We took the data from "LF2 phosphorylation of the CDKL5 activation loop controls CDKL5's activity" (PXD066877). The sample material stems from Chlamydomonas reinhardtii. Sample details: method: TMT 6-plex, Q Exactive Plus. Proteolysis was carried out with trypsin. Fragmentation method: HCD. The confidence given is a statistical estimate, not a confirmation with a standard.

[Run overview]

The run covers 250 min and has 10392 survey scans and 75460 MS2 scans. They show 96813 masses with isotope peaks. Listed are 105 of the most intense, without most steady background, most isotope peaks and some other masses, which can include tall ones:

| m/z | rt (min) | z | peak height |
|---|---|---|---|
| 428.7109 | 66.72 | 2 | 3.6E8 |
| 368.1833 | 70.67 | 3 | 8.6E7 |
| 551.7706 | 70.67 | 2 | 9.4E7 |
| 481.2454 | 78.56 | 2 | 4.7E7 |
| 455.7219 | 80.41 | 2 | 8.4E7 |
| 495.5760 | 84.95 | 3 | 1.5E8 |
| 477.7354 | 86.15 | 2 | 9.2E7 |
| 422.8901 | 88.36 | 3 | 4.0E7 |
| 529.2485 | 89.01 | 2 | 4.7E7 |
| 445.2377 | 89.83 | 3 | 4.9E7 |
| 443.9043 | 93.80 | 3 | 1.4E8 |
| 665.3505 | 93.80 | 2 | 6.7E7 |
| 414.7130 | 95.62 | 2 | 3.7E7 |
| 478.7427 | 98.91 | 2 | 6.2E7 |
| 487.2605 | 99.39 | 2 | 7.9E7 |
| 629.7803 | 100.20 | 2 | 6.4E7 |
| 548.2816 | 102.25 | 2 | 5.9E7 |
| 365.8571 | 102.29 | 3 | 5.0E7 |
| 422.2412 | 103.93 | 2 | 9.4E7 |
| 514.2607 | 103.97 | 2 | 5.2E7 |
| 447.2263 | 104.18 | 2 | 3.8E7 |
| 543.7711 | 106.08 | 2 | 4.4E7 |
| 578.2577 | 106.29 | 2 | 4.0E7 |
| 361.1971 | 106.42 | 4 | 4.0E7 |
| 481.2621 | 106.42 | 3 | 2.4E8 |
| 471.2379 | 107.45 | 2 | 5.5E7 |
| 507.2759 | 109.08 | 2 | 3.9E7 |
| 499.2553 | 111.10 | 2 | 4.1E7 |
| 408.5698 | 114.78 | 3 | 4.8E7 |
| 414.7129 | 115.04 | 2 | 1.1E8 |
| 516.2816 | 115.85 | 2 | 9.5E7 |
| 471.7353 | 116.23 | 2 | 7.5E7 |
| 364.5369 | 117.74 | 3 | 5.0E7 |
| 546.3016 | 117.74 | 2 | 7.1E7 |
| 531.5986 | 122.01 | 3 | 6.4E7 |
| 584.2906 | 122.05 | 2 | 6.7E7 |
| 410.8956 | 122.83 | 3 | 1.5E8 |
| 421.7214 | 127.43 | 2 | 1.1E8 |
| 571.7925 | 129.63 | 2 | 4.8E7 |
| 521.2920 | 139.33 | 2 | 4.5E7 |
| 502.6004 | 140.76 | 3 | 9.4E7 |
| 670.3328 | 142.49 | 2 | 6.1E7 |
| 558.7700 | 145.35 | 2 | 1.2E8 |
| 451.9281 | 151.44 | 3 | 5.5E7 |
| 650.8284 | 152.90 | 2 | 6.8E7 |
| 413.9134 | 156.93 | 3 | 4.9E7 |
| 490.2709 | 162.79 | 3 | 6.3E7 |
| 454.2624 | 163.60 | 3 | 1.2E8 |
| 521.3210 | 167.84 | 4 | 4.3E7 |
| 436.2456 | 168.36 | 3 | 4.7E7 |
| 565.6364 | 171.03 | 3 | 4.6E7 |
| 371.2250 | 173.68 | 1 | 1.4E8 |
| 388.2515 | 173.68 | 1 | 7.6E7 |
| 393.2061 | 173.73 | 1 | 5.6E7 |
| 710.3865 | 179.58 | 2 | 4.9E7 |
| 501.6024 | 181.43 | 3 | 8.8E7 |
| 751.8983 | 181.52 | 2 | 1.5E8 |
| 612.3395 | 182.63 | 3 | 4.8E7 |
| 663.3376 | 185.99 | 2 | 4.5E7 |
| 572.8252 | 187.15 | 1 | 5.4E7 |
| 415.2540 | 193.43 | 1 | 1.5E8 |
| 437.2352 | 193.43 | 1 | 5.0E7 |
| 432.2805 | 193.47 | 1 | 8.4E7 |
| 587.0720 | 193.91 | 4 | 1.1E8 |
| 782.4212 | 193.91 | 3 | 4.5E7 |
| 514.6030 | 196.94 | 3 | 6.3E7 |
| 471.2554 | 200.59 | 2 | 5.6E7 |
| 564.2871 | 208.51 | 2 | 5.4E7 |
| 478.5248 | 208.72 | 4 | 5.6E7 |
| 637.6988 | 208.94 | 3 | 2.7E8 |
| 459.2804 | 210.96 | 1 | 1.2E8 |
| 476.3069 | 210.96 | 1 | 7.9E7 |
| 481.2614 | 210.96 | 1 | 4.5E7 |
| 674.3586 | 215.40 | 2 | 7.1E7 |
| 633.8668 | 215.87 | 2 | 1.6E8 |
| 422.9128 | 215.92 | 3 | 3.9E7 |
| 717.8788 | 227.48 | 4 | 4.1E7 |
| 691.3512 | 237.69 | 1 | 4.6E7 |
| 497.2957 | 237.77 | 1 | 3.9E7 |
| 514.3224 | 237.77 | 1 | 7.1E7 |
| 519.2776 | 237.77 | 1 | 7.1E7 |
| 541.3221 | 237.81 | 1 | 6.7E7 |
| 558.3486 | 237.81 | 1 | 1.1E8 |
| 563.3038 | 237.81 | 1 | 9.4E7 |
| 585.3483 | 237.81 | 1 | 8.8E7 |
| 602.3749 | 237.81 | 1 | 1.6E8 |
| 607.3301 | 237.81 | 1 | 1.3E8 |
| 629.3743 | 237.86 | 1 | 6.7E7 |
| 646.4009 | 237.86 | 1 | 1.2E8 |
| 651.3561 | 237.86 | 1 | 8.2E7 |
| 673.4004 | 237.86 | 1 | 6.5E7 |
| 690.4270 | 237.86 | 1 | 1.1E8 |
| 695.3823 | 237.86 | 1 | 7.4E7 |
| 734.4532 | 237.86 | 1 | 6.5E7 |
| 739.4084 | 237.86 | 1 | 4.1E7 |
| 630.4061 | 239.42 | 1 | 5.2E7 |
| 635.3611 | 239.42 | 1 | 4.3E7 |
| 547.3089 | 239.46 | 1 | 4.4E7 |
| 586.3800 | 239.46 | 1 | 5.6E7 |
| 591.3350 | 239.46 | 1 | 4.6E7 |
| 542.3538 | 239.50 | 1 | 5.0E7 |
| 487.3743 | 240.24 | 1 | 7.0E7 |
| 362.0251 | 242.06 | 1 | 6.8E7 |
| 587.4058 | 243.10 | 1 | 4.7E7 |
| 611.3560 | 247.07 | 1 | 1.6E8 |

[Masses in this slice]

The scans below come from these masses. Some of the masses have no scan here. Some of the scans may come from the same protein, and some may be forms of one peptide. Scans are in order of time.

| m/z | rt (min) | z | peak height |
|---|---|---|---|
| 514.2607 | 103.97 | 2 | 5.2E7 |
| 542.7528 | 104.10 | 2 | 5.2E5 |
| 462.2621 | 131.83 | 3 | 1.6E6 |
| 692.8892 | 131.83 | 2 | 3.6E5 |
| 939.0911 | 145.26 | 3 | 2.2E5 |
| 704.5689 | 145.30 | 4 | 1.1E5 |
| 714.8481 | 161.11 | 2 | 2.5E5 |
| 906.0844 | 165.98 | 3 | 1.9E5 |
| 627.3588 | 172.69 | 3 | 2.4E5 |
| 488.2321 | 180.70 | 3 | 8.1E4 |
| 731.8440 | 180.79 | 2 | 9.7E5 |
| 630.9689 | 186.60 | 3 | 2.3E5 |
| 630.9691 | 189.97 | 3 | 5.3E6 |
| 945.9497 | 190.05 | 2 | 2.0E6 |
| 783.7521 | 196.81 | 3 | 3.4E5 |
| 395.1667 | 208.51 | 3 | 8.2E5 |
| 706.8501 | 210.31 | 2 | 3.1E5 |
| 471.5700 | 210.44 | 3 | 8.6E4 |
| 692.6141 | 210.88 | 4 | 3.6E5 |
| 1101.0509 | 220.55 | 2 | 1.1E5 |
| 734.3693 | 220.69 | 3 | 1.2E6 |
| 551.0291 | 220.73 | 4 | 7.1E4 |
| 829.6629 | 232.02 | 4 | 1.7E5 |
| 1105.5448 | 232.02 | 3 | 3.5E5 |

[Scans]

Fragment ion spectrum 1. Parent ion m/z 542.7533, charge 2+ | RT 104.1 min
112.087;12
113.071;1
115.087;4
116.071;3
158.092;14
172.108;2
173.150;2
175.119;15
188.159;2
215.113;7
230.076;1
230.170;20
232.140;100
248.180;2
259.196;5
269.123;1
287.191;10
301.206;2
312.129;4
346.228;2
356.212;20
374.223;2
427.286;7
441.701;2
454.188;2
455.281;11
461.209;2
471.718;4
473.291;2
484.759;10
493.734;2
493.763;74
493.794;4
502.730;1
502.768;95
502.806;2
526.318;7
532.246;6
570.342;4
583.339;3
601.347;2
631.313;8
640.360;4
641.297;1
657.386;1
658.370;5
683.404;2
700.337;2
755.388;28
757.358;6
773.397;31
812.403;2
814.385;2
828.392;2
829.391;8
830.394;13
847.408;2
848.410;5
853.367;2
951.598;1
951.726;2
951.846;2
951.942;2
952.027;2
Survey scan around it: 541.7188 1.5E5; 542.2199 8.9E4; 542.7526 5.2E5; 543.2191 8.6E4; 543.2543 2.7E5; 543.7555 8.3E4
Fragment assignments:
175.119  y1+ +R
232.140  y2+ +G
461.209  y5+ +GGD
532.246  y6+ +A
631.313  y7+ +V
287.191  b1+ +[TMT6plex]-G
454.188  b2+ +S[Phospho]
853.367  b7+
158.092  y1-NH3+
215.113  y2-NH3+
700.337  y8-H3PO4+
356.212  b2-H3PO4+
455.281  b3-H3PO4+
526.318  b4-H3PO4+
583.339  b5-H3PO4+
640.360  b6-H3PO4+
755.388  b7-H3PO4+
812.403  b8-H3PO4+
259.196  a1+
493.763  precursor-H3PO4++
230.076  int. GGD
112.087  immonium R-NH3
230.170  tag ion
Putative IDs:
1) [TMT6plex]-GS[Phospho]VAGGDGR, secure, 99%
Protein: Uncharacterized protein (CHLRE_17g731001v5, A0A2K3CR03)

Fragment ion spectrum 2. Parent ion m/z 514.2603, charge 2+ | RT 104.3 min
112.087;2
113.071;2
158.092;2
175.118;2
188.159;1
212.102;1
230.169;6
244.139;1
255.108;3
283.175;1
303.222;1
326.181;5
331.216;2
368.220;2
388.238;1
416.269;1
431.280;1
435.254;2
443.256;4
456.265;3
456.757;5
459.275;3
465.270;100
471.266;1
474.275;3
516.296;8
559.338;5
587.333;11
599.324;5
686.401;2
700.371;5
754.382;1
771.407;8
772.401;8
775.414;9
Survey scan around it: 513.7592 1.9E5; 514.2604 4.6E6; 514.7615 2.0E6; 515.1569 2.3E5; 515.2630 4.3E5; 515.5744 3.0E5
Fragment assignments:
175.118  y1+ +R
331.216  b1+ +[TMT6plex]-T
388.238  b2+ +G
459.275  b3+ +A
516.296  b4+ +G
587.333  b5+ +A
686.401  b6+ +V
158.092  y1-NH3+
244.139  y2-H3PO4+
471.266  y5-H3PO4+
599.324  y7-H3PO4+
303.222  a1+
431.280  a3+
559.338  a5+
465.270  precursor-H3PO4++
112.087  immonium R-NH3
230.169  tag ion
Putative IDs:
1) [TMT6plex]-TGAGAVS[Phospho]R, secure, 99%
Protein: Dynein regulatory complex subunit 7 (CHLRE_14g612700v5, A0A2K3CXC4)

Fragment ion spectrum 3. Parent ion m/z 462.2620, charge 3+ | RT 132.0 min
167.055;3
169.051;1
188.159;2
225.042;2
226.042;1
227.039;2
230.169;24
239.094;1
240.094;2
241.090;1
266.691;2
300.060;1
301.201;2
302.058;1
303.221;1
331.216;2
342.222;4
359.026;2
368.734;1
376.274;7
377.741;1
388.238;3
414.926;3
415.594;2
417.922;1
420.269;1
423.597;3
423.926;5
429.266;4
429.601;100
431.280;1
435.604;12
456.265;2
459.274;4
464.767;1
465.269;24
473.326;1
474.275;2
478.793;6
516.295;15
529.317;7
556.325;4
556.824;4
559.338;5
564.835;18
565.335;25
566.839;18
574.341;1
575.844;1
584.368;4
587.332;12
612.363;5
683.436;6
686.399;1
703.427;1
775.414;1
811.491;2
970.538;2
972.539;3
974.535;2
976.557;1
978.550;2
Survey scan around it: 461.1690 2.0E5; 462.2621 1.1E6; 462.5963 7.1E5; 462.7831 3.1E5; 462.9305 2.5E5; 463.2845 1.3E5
Relative to scan 2, the neutral mass is about 357.26 Da heavier. Recurring here: scan 2's b1+, b2+, b3+, b4+, b5+ and b6+.
Fragment assignments:
376.274  y1+ +K[TMT6plex]
266.691  y2++ +R
331.216  b1+ +[TMT6plex]-T
388.238  b2+ +G
459.274  b3+ +A
516.295  b4+ +G
587.332  b5+ +A
686.399  b6+ +V
301.201  y3-H3PO4++
478.793  y8-H3PO4++
303.221  a1+
431.280  a3+
559.338  a5+
429.601  precursor-H3PO4+++
230.169  tag ion
Putative IDs:
1) [TMT6plex]-TGAGAVS[Phospho]RK[TMT6plex], secure, 99%
Protein: Dynein regulatory complex subunit 7 (CHLRE_14g612700v5, A0A2K3CXC4)

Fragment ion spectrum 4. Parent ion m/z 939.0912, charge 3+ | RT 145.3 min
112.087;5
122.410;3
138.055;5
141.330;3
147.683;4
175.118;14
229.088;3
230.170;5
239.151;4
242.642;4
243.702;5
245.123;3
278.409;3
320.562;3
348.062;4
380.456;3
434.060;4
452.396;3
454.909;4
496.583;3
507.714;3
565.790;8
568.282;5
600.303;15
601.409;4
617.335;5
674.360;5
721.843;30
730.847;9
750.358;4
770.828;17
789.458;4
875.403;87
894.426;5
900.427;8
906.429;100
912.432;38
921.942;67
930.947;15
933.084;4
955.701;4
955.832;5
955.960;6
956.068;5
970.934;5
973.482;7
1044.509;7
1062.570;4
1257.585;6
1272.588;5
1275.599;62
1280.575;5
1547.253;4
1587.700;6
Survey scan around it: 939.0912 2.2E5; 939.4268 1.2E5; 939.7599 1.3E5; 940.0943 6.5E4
Fragment assignments:
175.118  y1+ +R
617.335  y7+
674.360  y8+ +G
973.482  y13+
1044.509  y14+ +A
1275.599  y17+ +GSS
970.934  y22++
875.403  b9+
565.790  b11++ +VR
770.828  b14++ +S[Phospho]QD
245.123  y2-NH3+
600.303  y7-NH3+
1257.585  y17-H2O+
1587.700  y20-H3PO4+
921.942  y22-H3PO4++
721.843  b14-H3PO4++
750.358  b15-H3PO4++
906.429  precursor-H3PO4+++
933.084  precursor-H2O+++
112.087  immonium R-NH3
230.170  tag ion
Putative IDs:
1) [TMT6plex]-GGAGGGSSDVRS[Phospho]QDGSSAGGGGAGGAGGLSR, probable, 90%
Protein: Uncharacterized protein (CHLRE_17g731001v5, A0A2K3CR03)

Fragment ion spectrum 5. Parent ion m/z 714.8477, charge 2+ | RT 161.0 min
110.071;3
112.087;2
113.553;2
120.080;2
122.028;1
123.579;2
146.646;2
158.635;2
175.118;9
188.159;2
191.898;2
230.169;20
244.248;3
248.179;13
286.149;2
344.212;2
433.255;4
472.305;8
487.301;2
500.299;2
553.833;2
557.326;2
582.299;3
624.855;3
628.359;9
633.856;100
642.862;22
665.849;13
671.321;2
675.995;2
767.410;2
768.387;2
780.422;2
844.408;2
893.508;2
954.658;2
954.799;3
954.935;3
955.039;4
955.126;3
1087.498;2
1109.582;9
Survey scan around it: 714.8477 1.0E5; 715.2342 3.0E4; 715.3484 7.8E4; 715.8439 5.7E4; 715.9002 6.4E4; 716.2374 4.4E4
Fragment assignments:
175.118  y1+ +R
487.301  y4+ +IAQ
344.212  b2+ +[TMT6plex]-GG
500.299  b4+ +GV
557.326  b5+ +G
628.359  b6+ +A
286.149  y2-NH3+
844.408  b8-H3PO4+
472.305  a4+
665.849  precursor-H3PO4++
112.087  immonium R-NH3
230.169  tag ion
Putative IDs:
1) [TMT6plex]-GGGVGAM[Oxidation]S[Phospho]IAQR, secure, 99%
Protein: Dynein regulatory complex subunit 7 (CHLRE_14g612700v5, A0A2K3CXC4)

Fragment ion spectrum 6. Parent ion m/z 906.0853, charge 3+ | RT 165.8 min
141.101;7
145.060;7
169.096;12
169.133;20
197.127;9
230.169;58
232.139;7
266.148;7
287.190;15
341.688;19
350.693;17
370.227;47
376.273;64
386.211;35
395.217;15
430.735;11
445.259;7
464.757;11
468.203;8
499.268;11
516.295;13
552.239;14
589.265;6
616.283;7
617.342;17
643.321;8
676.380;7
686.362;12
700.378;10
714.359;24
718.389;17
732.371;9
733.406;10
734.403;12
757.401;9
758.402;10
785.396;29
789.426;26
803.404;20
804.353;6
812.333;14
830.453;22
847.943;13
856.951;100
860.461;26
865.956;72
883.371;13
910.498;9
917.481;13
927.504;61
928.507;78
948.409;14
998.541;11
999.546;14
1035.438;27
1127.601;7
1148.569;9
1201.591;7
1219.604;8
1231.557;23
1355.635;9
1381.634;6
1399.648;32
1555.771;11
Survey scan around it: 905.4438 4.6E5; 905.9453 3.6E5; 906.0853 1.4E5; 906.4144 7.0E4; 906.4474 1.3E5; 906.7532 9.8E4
Fragment assignments:
232.139  y2+ +GR
287.190  b1+ +[TMT6plex]-G
445.259  b3+ +SA
516.295  b4+ +A
617.342  b5+ +T
718.389  b6+ +T
789.426  b7+ +A
860.461  b8+ +A
917.481  b9+ +G
1148.569  b12+ +SGS
1219.604  b13+ +A
589.265  y7-H3PO4+
804.353  y10-H3PO4+
948.409  y12-H3PO4+
1035.438  y13-H3PO4+
1231.557  y15-H3PO4+
616.283  y15-H3PO4++
1399.648  y17-H3PO4+
700.378  b6-H2O+
1201.591  b13-H2O+
266.148  int. PAP
230.169  tag ion
Putative IDs:
1) [TMT6plex]-GSAATTAAGSGSAPAPVSGSGSAS[Phospho]GSGSGR, uncertain, 50%
2) [TMT6plex]-GSAATTAAGSGSAPAPVSGSGSASGS[Phospho]GSGR, outside chance, 25%
3) [TMT6plex]-GSAATTAAGSGSAPAPVSGSGSASGSGS[Phospho]GR, outside chance, 20%
Localization is not certain.
Protein: Uncharacterized protein (CHLRE_17g731001v5, A0A2K3CR03)

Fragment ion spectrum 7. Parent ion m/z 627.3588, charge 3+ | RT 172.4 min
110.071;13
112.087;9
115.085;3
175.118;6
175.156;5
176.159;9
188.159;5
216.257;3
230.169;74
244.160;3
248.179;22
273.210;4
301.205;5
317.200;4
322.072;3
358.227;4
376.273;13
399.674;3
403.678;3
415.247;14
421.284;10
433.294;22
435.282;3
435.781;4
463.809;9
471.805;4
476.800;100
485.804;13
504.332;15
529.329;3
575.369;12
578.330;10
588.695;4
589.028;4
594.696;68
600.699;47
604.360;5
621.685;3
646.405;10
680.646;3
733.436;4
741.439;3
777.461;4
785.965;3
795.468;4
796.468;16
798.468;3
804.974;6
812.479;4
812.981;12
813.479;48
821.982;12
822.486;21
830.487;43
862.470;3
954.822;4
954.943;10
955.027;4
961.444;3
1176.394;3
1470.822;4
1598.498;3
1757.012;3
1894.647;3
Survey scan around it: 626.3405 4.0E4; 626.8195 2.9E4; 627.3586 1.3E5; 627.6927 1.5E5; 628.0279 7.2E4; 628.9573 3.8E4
Fragment assignments:
376.273  y1+ +K[TMT6plex]
433.294  y2+ +G
504.332  y3+ +A
575.369  y4+ +A
646.405  y5+ +A
733.436  y6+ +S
830.487  y7+ +P
301.205  b1+ +[TMT6plex]-A
358.227  b2+ +G
415.247  b3+ +G
435.282  b5++ +PK[TMT6plex]
812.479  y7-H2O+
741.439  y12-H3PO4++
476.800  b6-H3PO4++
604.360  b9-H3PO4++
273.210  a1+
594.696  precursor-H3PO4+++
621.685  precursor-NH3+++
230.169  tag ion
Putative IDs:
1) [TMT6plex]-AGGPK[TMT6plex]T[Phospho]PSAAAGK[TMT6plex], secure, 99%
Protein: Dynein regulatory complex subunit 7 (CHLRE_14g612700v5, A0A2K3CXC4)

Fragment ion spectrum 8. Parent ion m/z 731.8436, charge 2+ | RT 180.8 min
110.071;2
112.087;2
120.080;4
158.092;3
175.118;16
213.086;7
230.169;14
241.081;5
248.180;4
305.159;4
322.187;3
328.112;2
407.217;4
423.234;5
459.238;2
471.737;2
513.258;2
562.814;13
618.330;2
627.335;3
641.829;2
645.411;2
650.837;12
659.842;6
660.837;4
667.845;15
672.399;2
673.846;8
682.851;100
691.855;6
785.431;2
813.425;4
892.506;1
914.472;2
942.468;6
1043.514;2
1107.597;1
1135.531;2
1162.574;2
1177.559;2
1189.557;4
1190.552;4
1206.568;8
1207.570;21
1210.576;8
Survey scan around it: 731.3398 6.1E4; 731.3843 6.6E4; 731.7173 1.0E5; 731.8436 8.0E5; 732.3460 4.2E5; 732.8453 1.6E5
Fragment assignments:
175.118  y1+ +R
322.187  y2+ +F
423.234  y3+ +T
562.814  y7++
627.335  y8++ +E
158.092  y1-NH3+
305.159  y2-NH3+
892.506  y5-NH3+
1107.597  y7-NH3+
618.330  y8-H2O++
241.081  b2-H3PO4+
328.112  b3-H3PO4+
813.425  b5-H3PO4+
407.217  b5-H3PO4++
942.468  b6-H3PO4+
471.737  b6-H3PO4++
1043.514  b7-H3PO4+
682.851  precursor-H3PO4++
112.087  immonium R-NH3
120.080  immonium F
230.169  tag ion
Putative IDs:
1) [Acetyl]-S[Phospho]ESQK[TMT6plex]ETFR, secure, 99%
Protein: Flagellar associated protein 174 (CHLRE_02g105950v5, A8I439)

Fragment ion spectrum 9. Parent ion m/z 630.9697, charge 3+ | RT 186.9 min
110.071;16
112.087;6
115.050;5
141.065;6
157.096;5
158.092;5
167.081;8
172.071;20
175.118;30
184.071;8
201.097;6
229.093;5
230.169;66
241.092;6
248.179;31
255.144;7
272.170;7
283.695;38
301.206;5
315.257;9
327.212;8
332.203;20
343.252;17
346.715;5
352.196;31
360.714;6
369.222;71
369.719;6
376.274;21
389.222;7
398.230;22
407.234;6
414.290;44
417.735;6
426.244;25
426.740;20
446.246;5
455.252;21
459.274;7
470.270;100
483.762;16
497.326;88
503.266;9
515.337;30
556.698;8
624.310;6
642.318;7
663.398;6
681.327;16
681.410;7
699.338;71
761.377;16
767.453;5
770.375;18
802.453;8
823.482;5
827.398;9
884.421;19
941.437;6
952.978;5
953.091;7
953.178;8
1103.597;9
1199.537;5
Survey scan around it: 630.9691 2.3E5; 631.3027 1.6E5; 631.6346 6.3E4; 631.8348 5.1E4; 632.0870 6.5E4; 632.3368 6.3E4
Fragment assignments:
175.118  y1+ +R
272.170  y2+ +P
369.222  y3+ +P
470.270  y4+ +T
642.318  y6+ +GD
699.338  y7+ +G
770.375  y8+ +A
827.398  y9+ +G
884.421  y10+ +G
941.437  y11+ +G
343.252  b1+ +[TMT6plex]-L
414.290  b2+ +A
515.337  b3+ +T
158.092  y1-NH3+
255.144  y2-NH3+
352.196  y3-NH3+
624.310  y6-H2O+
681.327  y7-H2O+
497.326  b3-H2O+
681.410  b5-H3PO4+
761.377  b5-H2O+
315.257  a1+
115.050  int. GG
172.071  int. GGG
229.093  int. GGGG
112.087  immonium R-NH3
230.169  tag ion
Putative IDs:
1) [TMT6plex]-LATPS[Phospho]GGGGGGAGGDTPPR, favoured, 65%
2) [TMT6plex]-LAT[Phospho]PSGGGGGGAGGDTPPR, outside chance, 30%
Localization is not certain.
Protein: Dynein regulatory complex subunit 7 (CHLRE_14g612700v5, A0A2K3CXC4)

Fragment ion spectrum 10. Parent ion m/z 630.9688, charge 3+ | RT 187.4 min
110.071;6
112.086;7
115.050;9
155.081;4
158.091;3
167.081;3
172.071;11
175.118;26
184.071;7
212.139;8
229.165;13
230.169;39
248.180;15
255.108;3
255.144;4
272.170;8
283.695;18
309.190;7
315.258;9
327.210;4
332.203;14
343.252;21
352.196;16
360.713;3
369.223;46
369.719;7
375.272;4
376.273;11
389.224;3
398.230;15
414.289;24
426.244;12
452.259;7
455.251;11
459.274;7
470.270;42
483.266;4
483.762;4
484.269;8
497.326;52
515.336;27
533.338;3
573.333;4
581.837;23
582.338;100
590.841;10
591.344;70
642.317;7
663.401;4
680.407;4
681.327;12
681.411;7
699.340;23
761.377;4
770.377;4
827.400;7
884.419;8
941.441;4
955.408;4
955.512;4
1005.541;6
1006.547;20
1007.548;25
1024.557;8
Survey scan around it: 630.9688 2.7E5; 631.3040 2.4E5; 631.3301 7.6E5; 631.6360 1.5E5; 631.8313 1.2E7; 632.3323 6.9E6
Fragment assignments:
175.118  y1+ +R
272.170  y2+ +P
369.223  y3+ +P
470.270  y4+ +T
642.317  y6+ +GD
699.340  y7+ +G
770.377  y8+ +A
827.400  y9+ +G
884.419  y10+ +G
941.441  y11+ +G
343.252  b1+ +[TMT6plex]-L
414.289  b2+ +A
515.336  b3+ +T
158.091  y1-NH3+
255.144  y2-NH3+
352.196  y3-NH3+
452.259  y4-H2O+
681.327  y7-H2O+
497.326  b3-H2O+
681.411  b5-H3PO4+
761.377  b5-H2O+
315.258  a1+
172.071  int. GGG
112.086  immonium R-NH3
230.169  tag ion
Putative IDs:
1) [TMT6plex]-LATPS[Phospho]GGGGGGAGGDTPPR, favoured, 80%
2) [TMT6plex]-LAT[Phospho]PSGGGGGGAGGDTPPR, outside chance, 15%
Localization is not certain.
Protein: Dynein regulatory complex subunit 7 (CHLRE_14g612700v5, A0A2K3CXC4)

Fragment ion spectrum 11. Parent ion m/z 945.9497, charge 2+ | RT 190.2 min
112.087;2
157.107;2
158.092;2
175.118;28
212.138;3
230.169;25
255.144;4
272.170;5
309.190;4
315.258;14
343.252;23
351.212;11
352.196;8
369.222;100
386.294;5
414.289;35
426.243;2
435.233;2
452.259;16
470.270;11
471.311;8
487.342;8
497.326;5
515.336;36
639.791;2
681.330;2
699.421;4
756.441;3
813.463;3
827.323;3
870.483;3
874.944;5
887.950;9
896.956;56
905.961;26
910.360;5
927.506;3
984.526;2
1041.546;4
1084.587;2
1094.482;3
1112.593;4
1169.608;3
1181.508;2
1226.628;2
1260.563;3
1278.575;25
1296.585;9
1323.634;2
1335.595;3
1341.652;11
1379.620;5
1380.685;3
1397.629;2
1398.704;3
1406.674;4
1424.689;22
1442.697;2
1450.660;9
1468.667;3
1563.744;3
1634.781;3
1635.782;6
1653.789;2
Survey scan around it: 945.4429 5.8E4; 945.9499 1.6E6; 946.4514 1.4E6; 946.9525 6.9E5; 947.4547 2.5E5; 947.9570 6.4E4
Fragment assignments:
175.118  y1+ +R
272.170  y2+ +P
369.222  y3+ +P
343.252  b1+ +[TMT6plex]-L
414.289  b2+ +A
515.336  b3+ +T
699.421  b5+ +PS
756.441  b6+ +G
813.463  b7+ +G
870.483  b8+ +G
927.506  b9+ +G
984.526  b10+ +G
1041.546  b11+ +G
1112.593  b12+ +A
1169.608  b13+ +G
1226.628  b14+ +G
1341.652  b15+ +D
157.107  y1-H2O+
158.092  y1-NH3+
255.144  y2-NH3+
351.212  y3-H2O+
352.196  y3-NH3+
452.259  y4-H3PO4+
681.330  y7-H3PO4+
1094.482  y14-H3PO4+
1278.575  y16-H3PO4+
639.791  y16-H3PO4++
1379.620  y17-H3PO4+
1450.660  y18-H3PO4+
497.326  b3-H2O+
1323.634  b15-H2O+
1424.689  b16-H3PO4+
315.258  a1+
386.294  a2+
487.342  a3+
1084.587  a12+
896.956  precursor-H3PO4++
112.087  immonium R-NH3
230.169  tag ion
Putative IDs:
1) [TMT6plex]-LATPSGGGGGGAGGDT[Phospho]PPR, secure, 99%
Protein: Dynein regulatory complex subunit 7 (CHLRE_14g612700v5, A0A2K3CXC4)

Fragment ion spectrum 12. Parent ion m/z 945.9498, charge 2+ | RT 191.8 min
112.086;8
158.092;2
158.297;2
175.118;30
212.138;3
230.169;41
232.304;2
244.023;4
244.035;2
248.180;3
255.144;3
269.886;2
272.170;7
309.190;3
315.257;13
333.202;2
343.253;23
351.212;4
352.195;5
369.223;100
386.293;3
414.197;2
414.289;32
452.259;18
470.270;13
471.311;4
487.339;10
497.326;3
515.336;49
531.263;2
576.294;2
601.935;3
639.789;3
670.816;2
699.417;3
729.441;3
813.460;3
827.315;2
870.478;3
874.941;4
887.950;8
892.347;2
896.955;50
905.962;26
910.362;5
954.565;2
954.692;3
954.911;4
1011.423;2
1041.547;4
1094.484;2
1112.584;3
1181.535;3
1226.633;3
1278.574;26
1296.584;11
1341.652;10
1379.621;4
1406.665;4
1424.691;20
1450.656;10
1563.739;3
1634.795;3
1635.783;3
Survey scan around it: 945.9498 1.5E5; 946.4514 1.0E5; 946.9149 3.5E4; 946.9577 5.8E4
The same precursor as scan 11, but 2 min later. Shared peaks include scan 11's b8+, b11+, b12+, b14+, b15+, y1+, y2+ and y3+.
Fragment assignments:
175.118  y1+ +R
272.170  y2+ +P
369.223  y3+ +P
343.253  b1+ +[TMT6plex]-L
414.289  b2+ +A
515.336  b3+ +T
699.417  b5+ +PS
813.460  b7+ +GG
870.478  b8+ +G
1041.547  b11+ +GGG
1112.584  b12+ +A
1226.633  b14+ +GG
1341.652  b15+ +D
158.092  y1-NH3+
255.144  y2-NH3+
351.212  y3-H2O+
352.195  y3-NH3+
452.259  y4-H3PO4+
1094.484  y14-H3PO4+
1278.574  y16-H3PO4+
639.789  y16-H3PO4++
1379.621  y17-H3PO4+
1450.656  y18-H3PO4+
497.326  b3-H2O+
1424.691  b16-H3PO4+
315.257  a1+
386.293  a2+
487.339  a3+
896.955  precursor-H3PO4++
112.086  immonium R-NH3
230.169  tag ion
Putative IDs:
1) [TMT6plex]-LATPSGGGGGGAGGDT[Phospho]PPR, secure, 99%
Protein: Dynein regulatory complex subunit 7 (CHLRE_14g612700v5, A0A2K3CXC4)

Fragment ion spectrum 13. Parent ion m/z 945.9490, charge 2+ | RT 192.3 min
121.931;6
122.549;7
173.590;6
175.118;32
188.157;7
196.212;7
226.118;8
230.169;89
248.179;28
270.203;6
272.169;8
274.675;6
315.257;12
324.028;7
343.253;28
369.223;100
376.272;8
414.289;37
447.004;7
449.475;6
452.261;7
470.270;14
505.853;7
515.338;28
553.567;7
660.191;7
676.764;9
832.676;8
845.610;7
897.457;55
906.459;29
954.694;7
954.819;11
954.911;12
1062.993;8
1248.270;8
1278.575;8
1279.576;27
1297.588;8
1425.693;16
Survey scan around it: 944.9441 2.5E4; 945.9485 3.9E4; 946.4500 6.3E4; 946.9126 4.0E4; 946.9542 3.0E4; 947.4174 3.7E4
Same precursor as scan 11, but 2 min later. A modification may sit on another residue here, which would move the fragments between the two sites. Shared peaks include scan 11's b1+, b2+, b3+, y1+, y2+ and y3+.
Fragment assignments:
175.118  y1+ +R
272.169  y2+ +P
369.223  y3+ +P
470.270  y4+ +T
343.253  b1+ +[TMT6plex]-L
414.289  b2+ +A
515.338  b3+ +T
452.261  y4-H2O+
1278.575  y16-H3PO4+
315.257  a1+
230.169  tag ion
Putative IDs:
1) [TMT6plex]-LATPS[Phospho]GGGGGGAGGDTPPR, favoured, 80%
2) [TMT6plex]-LATPSGGGGGGAGGDT[Phospho]PPR, outside chance, 10%
Localization is not certain.
Protein: Dynein regulatory complex subunit 7 (CHLRE_14g612700v5, A0A2K3CXC4)

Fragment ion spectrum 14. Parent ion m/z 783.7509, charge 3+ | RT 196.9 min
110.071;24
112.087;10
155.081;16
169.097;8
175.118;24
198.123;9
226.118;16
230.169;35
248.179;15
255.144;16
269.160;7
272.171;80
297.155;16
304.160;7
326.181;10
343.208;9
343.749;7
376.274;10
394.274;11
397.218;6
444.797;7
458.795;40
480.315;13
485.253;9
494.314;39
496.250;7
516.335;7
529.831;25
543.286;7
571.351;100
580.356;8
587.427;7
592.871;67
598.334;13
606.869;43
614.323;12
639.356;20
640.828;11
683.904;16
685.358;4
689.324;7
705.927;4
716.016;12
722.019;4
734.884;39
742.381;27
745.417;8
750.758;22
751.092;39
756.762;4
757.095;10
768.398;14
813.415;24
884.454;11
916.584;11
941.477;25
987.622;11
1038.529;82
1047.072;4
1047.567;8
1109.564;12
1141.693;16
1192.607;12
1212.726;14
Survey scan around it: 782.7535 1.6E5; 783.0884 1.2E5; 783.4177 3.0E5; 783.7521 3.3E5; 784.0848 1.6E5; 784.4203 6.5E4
Fragment assignments:
175.118  y1+ +R
272.171  y2+ +P
543.286  y5+ +AAE
614.323  y6+ +A
685.358  y7+ +A
742.381  y8+ +G
813.415  y9+ +A
884.454  y10+ +A
941.477  y11+ +G
1038.529  y12+ +P
1109.564  y13+ +A
587.427  b1+ +[TMT6plex]-K[TMT6plex]
343.749  b2++ +V
394.274  b3++ +T
916.584  b4+ +E
458.795  b4++
987.622  b5+ +A
494.314  b5++
529.831  b6++ +A
255.144  y2-NH3+
1192.607  y14-H3PO4+
1141.693  b7-H3PO4+
571.351  b7-H3PO4++
1212.726  b8-H3PO4+
606.869  b8-H3PO4++
683.904  b10-H3PO4++
750.758  precursor-H3PO4+++
155.081  int. PG
169.097  int. AP
226.118  int. APG
297.155  int. APGA
112.087  immonium R-NH3
230.169  tag ion
751.092  precursor-H3PO4+++ 13C
Putative IDs:
1) [TMT6plex]-K[TMT6plex]VTEAAT[Phospho]APGAAGAAAAEPR via the M+1 peak, secure, 98%
Protein: Dynein regulatory complex subunit 7 (CHLRE_14g612700v5, A0A2K3CXC4)

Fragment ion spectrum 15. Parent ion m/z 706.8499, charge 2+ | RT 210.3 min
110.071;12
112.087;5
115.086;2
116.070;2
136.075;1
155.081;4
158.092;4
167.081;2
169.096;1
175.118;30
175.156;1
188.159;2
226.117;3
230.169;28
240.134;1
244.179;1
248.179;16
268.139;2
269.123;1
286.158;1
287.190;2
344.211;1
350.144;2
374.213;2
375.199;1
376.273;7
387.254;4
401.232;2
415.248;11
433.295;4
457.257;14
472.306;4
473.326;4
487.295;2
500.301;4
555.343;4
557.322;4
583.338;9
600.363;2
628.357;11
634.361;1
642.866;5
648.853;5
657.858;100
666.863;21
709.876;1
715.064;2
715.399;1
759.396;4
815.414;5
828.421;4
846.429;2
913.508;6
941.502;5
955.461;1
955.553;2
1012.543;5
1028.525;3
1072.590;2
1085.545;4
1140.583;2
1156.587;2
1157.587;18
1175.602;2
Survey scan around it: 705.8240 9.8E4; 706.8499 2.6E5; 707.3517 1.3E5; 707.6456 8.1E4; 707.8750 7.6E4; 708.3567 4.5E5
Compared with scan 5, the neutral mass is about 16.00 Da lighter. The peaks in common include scan 5's b2+, b4+, b5+, b6+, y1+ and y4+.
Fragment assignments:
175.118  y1+ +R
374.213  y3+ +AQ
487.295  y4+ +I
287.190  b1+ +[TMT6plex]-G
344.211  b2+ +G
401.232  b3+ +G
500.301  b4+ +V
557.322  b5+ +G
628.357  b6+ +A
759.396  b7+ +M
158.092  y1-NH3+
815.414  y8-H3PO4+
1028.525  y11-H3PO4+
828.421  b8-H3PO4+
941.502  b9-H3PO4+
1012.543  b10-H3PO4+
472.306  a4+
600.363  a6+
657.858  precursor-H3PO4++
112.087  immonium R-NH3
230.169  tag ion
Putative IDs:
1) [TMT6plex]-GGGVGAMS[Phospho]IAQR, secure, 99%
Protein: Dynein regulatory complex subunit 7 (CHLRE_14g612700v5, A0A2K3CXC4)

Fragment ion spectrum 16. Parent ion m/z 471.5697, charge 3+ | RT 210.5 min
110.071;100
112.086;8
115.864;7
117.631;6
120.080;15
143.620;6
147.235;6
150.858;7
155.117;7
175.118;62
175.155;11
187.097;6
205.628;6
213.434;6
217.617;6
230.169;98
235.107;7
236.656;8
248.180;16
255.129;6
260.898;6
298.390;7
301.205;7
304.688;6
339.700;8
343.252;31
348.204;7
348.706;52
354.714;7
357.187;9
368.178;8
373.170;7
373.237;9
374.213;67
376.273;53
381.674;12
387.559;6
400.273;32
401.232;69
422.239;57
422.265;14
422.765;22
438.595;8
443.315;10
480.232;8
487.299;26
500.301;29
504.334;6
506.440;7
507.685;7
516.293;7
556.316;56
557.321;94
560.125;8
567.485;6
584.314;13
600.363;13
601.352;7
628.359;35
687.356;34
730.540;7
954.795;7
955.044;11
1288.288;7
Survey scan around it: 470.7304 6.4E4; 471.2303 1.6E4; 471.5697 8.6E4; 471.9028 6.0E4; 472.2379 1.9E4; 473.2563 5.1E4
Same neutral mass as scan 15, at another charge and at about the same time. The peaks in common include scan 15's b3+, b4+, b5+, b6+, y1+, y3+ and y4+.
Fragment assignments:
175.118  y1+ +R
374.213  y3+ +AQ
487.299  y4+ +I
401.232  b3+ +[TMT6plex]-GGG
500.301  b4+ +V
557.321  b5+ +G
628.359  b6+ +A
357.187  y3-NH3+
556.316  y5-H3PO4+
687.356  y6-H3PO4+
373.237  a3+
600.363  a6+
112.086  immonium R-NH3
230.169  tag ion
Putative IDs:
1) [TMT6plex]-GGGVGAMS[Phospho]IAQR, secure, 99%
Protein: Dynein regulatory complex subunit 7 (CHLRE_14g612700v5, A0A2K3CXC4)

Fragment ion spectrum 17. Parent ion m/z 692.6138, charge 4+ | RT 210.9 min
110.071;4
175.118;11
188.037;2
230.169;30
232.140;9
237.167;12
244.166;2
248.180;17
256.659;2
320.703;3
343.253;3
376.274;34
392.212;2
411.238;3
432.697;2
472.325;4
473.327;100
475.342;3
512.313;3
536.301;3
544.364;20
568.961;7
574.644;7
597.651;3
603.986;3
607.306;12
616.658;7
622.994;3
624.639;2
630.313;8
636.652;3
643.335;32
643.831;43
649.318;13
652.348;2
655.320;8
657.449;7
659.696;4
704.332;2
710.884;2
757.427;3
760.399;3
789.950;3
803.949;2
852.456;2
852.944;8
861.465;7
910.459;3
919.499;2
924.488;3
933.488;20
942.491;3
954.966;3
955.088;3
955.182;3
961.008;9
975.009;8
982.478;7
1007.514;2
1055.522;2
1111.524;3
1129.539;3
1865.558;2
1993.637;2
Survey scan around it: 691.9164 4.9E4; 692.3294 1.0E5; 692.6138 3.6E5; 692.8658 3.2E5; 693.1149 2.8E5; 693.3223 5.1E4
Fragment assignments:
376.274  y1+ +K[TMT6plex]
473.327  y2+ +P
237.167  y2++
544.364  y3+ +A
657.449  y4+ +L
1055.522  y18++
760.399  b12++
852.944  b14++ +GQ
568.961  b14+++
910.459  b15++ +D
607.306  b15+++
982.478  b17++ +SG
655.320  b17+++
704.332  b18+++ +M[Oxidation]
512.313  b3-H2O+
256.659  b3-H2O++
803.949  b14-H3PO4++
861.465  b15-H3PO4++
933.488  b17-H3PO4++
230.169  tag ion
Putative IDs:
1) [TMT6plex]-RGSQGSLRPS[Phospho]IAGQDSGM[Oxidation]LAPK[TMT6plex], uncertain, 60%
2) [TMT6plex]-RGS[Phospho]QGSLRPSIAGQDSGM[Oxidation]LAPK[TMT6plex], outside chance, 25%
3) [TMT6plex]-RGSQGS[Phospho]LRPSIAGQDSGM[Oxidation]LAPK[TMT6plex], outside chance, 5%
Localization is not certain.
Protein: Uncharacterized protein (CHLRE_17g731001v5, A0A2K3CR03)

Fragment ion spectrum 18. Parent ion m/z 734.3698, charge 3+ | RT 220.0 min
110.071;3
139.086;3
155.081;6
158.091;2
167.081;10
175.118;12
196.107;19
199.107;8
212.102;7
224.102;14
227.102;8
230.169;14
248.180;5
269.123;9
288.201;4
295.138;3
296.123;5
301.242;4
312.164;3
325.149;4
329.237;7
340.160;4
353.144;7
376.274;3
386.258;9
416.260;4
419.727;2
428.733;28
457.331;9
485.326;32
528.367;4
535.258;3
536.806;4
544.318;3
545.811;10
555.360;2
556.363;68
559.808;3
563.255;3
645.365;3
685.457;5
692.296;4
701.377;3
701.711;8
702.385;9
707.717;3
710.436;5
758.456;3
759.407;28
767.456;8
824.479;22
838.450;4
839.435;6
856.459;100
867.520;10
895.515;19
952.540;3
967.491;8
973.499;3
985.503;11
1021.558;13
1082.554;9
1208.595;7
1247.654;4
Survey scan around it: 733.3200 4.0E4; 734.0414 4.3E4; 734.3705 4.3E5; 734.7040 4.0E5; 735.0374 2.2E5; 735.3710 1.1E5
Fragment assignments:
175.118  y1+ +R
288.201  y2+ +L
416.260  y3+ +Q
544.318  y4+ +Q
645.365  y5+ +T
702.385  y6+ +G
759.407  y7+ +G
856.459  y8+ +P
428.733  y8++
985.503  y9+ +E
1082.554  y10+ +P
329.237  b1+ +[TMT6plex]-V
386.258  b2+ +G
485.326  b3+ +V
556.363  b4+ +A
710.436  b6+ +PG
767.456  b7+ +G
824.479  b8+ +G
895.515  b9+ +A
952.540  b10+ +G
158.091  y1-NH3+
838.450  y8-H2O+
839.435  y8-NH3+
419.727  y8-H2O++
967.491  y9-H2O+
1208.595  y12-H3PO4+
1021.558  b11-H3PO4+
1247.654  b13-H3PO4+
301.242  a1+
457.331  a3+
528.367  a4+
867.520  a9+
701.711  precursor-H3PO4+++
155.081  int. PG
199.107  int. PE-CO
212.102  int. PGG
227.102  int. PE
269.123  int. PGGG
340.160  int. PGGGA
230.169  tag ion
Putative IDs:
1) [TMT6plex]-VGVAPGGGAGS[Phospho]PEPGGTQQLR, secure, 99%
Protein: Uncharacterized protein (CHLRE_17g731001v5, A0A2K3CR03)

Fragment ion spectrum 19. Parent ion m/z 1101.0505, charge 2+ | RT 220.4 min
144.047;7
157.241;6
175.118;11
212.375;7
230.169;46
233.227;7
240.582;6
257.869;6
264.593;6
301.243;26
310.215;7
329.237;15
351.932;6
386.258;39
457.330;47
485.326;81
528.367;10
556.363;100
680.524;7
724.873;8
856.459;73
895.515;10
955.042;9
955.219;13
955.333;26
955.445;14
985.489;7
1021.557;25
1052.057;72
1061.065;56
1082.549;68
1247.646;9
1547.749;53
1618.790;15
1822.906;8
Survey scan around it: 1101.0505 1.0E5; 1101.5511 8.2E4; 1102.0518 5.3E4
The same neutral mass as scan 18, at another charge and at about the same time. Shared peaks include scan 18's b1+, b2+, b3+, b4+, b9+, y1+, y8+ and y10+.
Fragment assignments:
175.118  y1+ +R
856.459  y8+
1082.549  y10+ +PE
329.237  b1+ +[TMT6plex]-V
386.258  b2+ +G
485.326  b3+ +V
556.363  b4+ +A
895.515  b9+
1547.749  y17-H3PO4+
1618.790  y18-H3PO4+
1021.557  b11-H3PO4+
1247.646  b13-H3PO4+
301.243  a1+
457.330  a3+
528.367  a4+
1052.057  precursor-H3PO4++
230.169  tag ion
Putative IDs:
1) [TMT6plex]-VGVAPGGGAGS[Phospho]PEPGGTQQLR, probable, 90%
Protein: Uncharacterized protein (CHLRE_17g731001v5, A0A2K3CR03)

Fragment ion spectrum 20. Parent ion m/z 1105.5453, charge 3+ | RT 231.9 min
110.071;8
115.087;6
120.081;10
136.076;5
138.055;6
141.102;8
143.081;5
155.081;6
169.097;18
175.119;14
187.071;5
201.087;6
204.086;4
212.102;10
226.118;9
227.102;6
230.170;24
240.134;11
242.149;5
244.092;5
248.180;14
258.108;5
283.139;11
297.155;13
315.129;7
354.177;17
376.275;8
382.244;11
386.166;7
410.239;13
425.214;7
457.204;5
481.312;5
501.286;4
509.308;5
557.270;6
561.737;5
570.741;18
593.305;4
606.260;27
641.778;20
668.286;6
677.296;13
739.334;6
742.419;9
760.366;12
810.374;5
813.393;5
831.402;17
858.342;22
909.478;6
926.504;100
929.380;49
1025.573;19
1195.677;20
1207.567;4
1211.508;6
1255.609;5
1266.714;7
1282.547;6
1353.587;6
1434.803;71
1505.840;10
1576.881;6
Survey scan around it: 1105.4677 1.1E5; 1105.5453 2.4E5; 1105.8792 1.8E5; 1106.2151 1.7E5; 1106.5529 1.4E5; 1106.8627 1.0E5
Fragment assignments:
175.119  y1+ +R
742.419  y6+
926.504  y8+ +PS
1025.573  y9+ +V
1195.677  y11+ +GL
1266.714  y12+ +A
1434.803  y14+ +PA
1505.840  y15+ +A
1576.881  y16+ +A
858.342  b6+
929.380  b7+ +A
1211.508  b11+
1282.547  b12+ +A
1353.587  b13+ +A
909.478  y8-NH3+
501.286  b3-H3PO4+
668.286  b4-H2O+
760.366  b6-H3PO4+
831.402  b7-H3PO4+
1255.609  b13-H3PO4+
115.087  int. AA-CO
141.102  int. AP-CO
143.081  int. AA
155.081  int. PG
169.097  int. AP
187.071  int. DA
201.087  int. EA
212.102  int. PGG
226.118  int. PQ
240.134  int. AAP
242.149  int. QL
244.092  int. GDA
258.108  int. GEA
283.139  int. APGG
297.155  int. PAAG
315.129  int. AGGE
354.177  int. PQQ
410.239  int. PAAGL
425.214  int. PGGAAA
509.308  int. PAAGLV
230.170  tag ion
Putative IDs:
1) [TMT6plex]-TS[Phospho]TSGDAPGGAAAAGGEAAAPAAGLVPSPQQLTR, uncertain, 45%
2) [TMT6plex]-TST[Phospho]SGDAPGGAAAAGGEAAAPAAGLVPSPQQLTR, outside chance, 15%
3) [TMT6plex]-TSTS[Phospho]GDAPGGAAAAGGEAAAPAAGLVPSPQQLTR, outside chance, 15%
4) [TMT6plex]-T[Phospho]STSGDAPGGAAAAGGEAAAPAAGLVPSPQQLTR, outside chance, 10%
Localization is not certain.
Protein: Uncharacterized protein (CHLRE_09g400923v5, A0A2K3DF11)

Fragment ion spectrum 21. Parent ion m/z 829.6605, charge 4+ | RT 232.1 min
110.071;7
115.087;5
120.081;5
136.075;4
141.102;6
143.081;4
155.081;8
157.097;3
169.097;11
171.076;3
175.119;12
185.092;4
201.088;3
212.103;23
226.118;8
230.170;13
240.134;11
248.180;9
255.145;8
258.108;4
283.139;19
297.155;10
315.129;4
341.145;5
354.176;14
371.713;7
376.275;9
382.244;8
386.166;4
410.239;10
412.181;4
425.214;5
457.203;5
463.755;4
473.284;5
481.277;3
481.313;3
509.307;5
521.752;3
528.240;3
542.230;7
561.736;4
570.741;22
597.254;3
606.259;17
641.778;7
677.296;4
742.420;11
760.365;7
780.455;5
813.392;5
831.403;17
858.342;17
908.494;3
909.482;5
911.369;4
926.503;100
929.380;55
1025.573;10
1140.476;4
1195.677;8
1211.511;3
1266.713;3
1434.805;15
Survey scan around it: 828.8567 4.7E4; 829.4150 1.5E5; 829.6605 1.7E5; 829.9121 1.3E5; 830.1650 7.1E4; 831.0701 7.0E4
Fragment assignments:
175.119  y1+ +R
742.420  y6+
371.713  y6++
926.503  y8+ +PS
463.755  y8++
1025.573  y9+ +V
1195.677  y11+ +GL
1266.713  y12+ +A
1434.805  y14+ +PA
858.342  b6+
929.380  b7+ +A
1140.476  b10+ +PGG
1211.511  b11+ +A
908.494  y8-H2O+
909.482  y8-NH3+
760.365  b6-H3PO4+
831.403  b7-H3PO4+
911.369  b7-H2O+
115.087  int. AA-CO
141.102  int. AP-CO
143.081  int. AA
155.081  int. PG
157.097  int. PS-CO
169.097  int. AP
185.092  int. PS
201.088  int. EA
212.103  int. PGG
226.118  int. PQ
240.134  int. AAP
258.108  int. GEA
283.139  int. APGG
297.155  int. PAAG
315.129  int. AGGE
341.145  int. GDAP
354.176  int. PQQ
410.239  int. PAAGL
425.214  int. PGGAAA
509.307  int. PAAGLV
230.170  tag ion
Putative IDs:
1) [TMT6plex]-TS[Phospho]TSGDAPGGAAAAGGEAAAPAAGLVPSPQQLTR via the M+1 peak, outside chance, 35%
2) [TMT6plex]-TSTS[Phospho]GDAPGGAAAAGGEAAAPAAGLVPSPQQLTR via the M+1 peak, outside chance, 30%
3) [TMT6plex]-TST[Phospho]SGDAPGGAAAAGGEAAAPAAGLVPSPQQLTR via the M+1 peak, outside chance, 15%
Localization is not certain.
Protein: Uncharacterized protein (CHLRE_09g400923v5, A0A2K3DF11)

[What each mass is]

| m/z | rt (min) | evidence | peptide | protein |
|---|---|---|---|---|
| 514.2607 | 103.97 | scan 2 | [TMT6plex]-TGAGAVS[Phospho]R | Dynein regulatory complex subunit 7 (A0A2K3CXC4) |
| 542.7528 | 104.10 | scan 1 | [TMT6plex]-GS[Phospho]VAGGDGR | Uncharacterized protein (A0A2K3CR03) |
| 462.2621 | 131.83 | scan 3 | [TMT6plex]-TGAGAVS[Phospho]RK[TMT6plex] | Dynein regulatory complex subunit 7 (A0A2K3CXC4) |
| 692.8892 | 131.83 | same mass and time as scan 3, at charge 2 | [TMT6plex]-TGAGAVS[Phospho]RK[TMT6plex] | Dynein regulatory complex subunit 7 (A0A2K3CXC4) |
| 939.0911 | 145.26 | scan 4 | [TMT6plex]-GGAGGGSSDVRS[Phospho]QDGSSAGGGGAGGAGGLSR | Uncharacterized protein (A0A2K3CR03) |
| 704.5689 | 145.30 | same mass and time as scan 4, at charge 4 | [TMT6plex]-GGAGGGSSDVRS[Phospho]QDGSSAGGGGAGGAGGLSR | Uncharacterized protein (A0A2K3CR03) |
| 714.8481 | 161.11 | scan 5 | [TMT6plex]-GGGVGAM[Oxidation]S[Phospho]IAQR | Dynein regulatory complex subunit 7 (A0A2K3CXC4) |
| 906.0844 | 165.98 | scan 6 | [TMT6plex]-GSAATTAAGSGSAPAPVSGSGSAS[Phospho]GSGSGR (site uncertain) | Uncharacterized protein (A0A2K3CR03) |
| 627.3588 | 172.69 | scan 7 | [TMT6plex]-AGGPK[TMT6plex]T[Phospho]PSAAAGK[TMT6plex] | Dynein regulatory complex subunit 7 (A0A2K3CXC4) |
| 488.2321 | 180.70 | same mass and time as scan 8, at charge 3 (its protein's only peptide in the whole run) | [Acetyl]-S[Phospho]ESQK[TMT6plex]ETFR | Flagellar associated protein 174 (A8I439) (rests on one peptide) |
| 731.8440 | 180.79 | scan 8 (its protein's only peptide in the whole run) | [Acetyl]-S[Phospho]ESQK[TMT6plex]ETFR | Flagellar associated protein 174 (A8I439) (rests on one peptide) |
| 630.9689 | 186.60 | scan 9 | [TMT6plex]-LATPS[Phospho]GGGGGGAGGDTPPR (site uncertain) | Dynein regulatory complex subunit 7 (A0A2K3CXC4) |
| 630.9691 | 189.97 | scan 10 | [TMT6plex]-LATPS[Phospho]GGGGGGAGGDTPPR (site uncertain) | Dynein regulatory complex subunit 7 (A0A2K3CXC4) |
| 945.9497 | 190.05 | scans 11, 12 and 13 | [TMT6plex]-LATPSGGGGGGAGGDT[Phospho]PPR | Dynein regulatory complex subunit 7 (A0A2K3CXC4) |
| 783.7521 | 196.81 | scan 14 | [TMT6plex]-K[TMT6plex]VTEAAT[Phospho]APGAAGAAAAEPR via the M+1 peak | Dynein regulatory complex subunit 7 (A0A2K3CXC4) |
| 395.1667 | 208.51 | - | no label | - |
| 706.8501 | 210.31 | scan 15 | [TMT6plex]-GGGVGAMS[Phospho]IAQR | Dynein regulatory complex subunit 7 (A0A2K3CXC4) |
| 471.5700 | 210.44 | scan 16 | [TMT6plex]-GGGVGAMS[Phospho]IAQR | Dynein regulatory complex subunit 7 (A0A2K3CXC4) |
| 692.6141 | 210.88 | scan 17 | [TMT6plex]-RGSQGSLRPS[Phospho]IAGQDSGM[Oxidation]LAPK[TMT6plex] (site uncertain) | Uncharacterized protein (A0A2K3CR03) |
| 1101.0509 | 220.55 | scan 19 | [TMT6plex]-VGVAPGGGAGS[Phospho]PEPGGTQQLR | Uncharacterized protein (A0A2K3CR03) |
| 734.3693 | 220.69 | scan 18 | [TMT6plex]-VGVAPGGGAGS[Phospho]PEPGGTQQLR | Uncharacterized protein (A0A2K3CR03) |
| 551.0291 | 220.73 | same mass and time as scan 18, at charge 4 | [TMT6plex]-VGVAPGGGAGS[Phospho]PEPGGTQQLR | Uncharacterized protein (A0A2K3CR03) |
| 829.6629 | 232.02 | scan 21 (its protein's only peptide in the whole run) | [TMT6plex]-TS[Phospho]TSGDAPGGAAAAGGEAAAPAAGLVPSPQQLTR via the M+1 peak (site uncertain) | Uncharacterized protein (A0A2K3DF11) (rests on one peptide) |
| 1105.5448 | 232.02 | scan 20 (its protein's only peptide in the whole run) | [TMT6plex]-TS[Phospho]TSGDAPGGAAAAGGEAAAPAAGLVPSPQQLTR (site uncertain) | Uncharacterized protein (A0A2K3DF11) (rests on one peptide) |

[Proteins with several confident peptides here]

- Scans 1, 4, 6, 17, 18 and 19: 5 peptides of Uncharacterized protein (CHLRE_17g731001v5, A0A2K3CR03). These scans cover residues 289-319, 576-596, 920-949, 1116-1124 and 1218-1239 of its 1245 residues.
- Scans 2, 3, 5, 7, 9, 10, 11, 12, 13, 14, 15 and 16: 6 peptides of Dynein regulatory complex subunit 7 (CHLRE_14g612700v5, A0A2K3CXC4). These scans cover residues 811-838, 1054-1078 and 1085-1103 of its 1598 residues.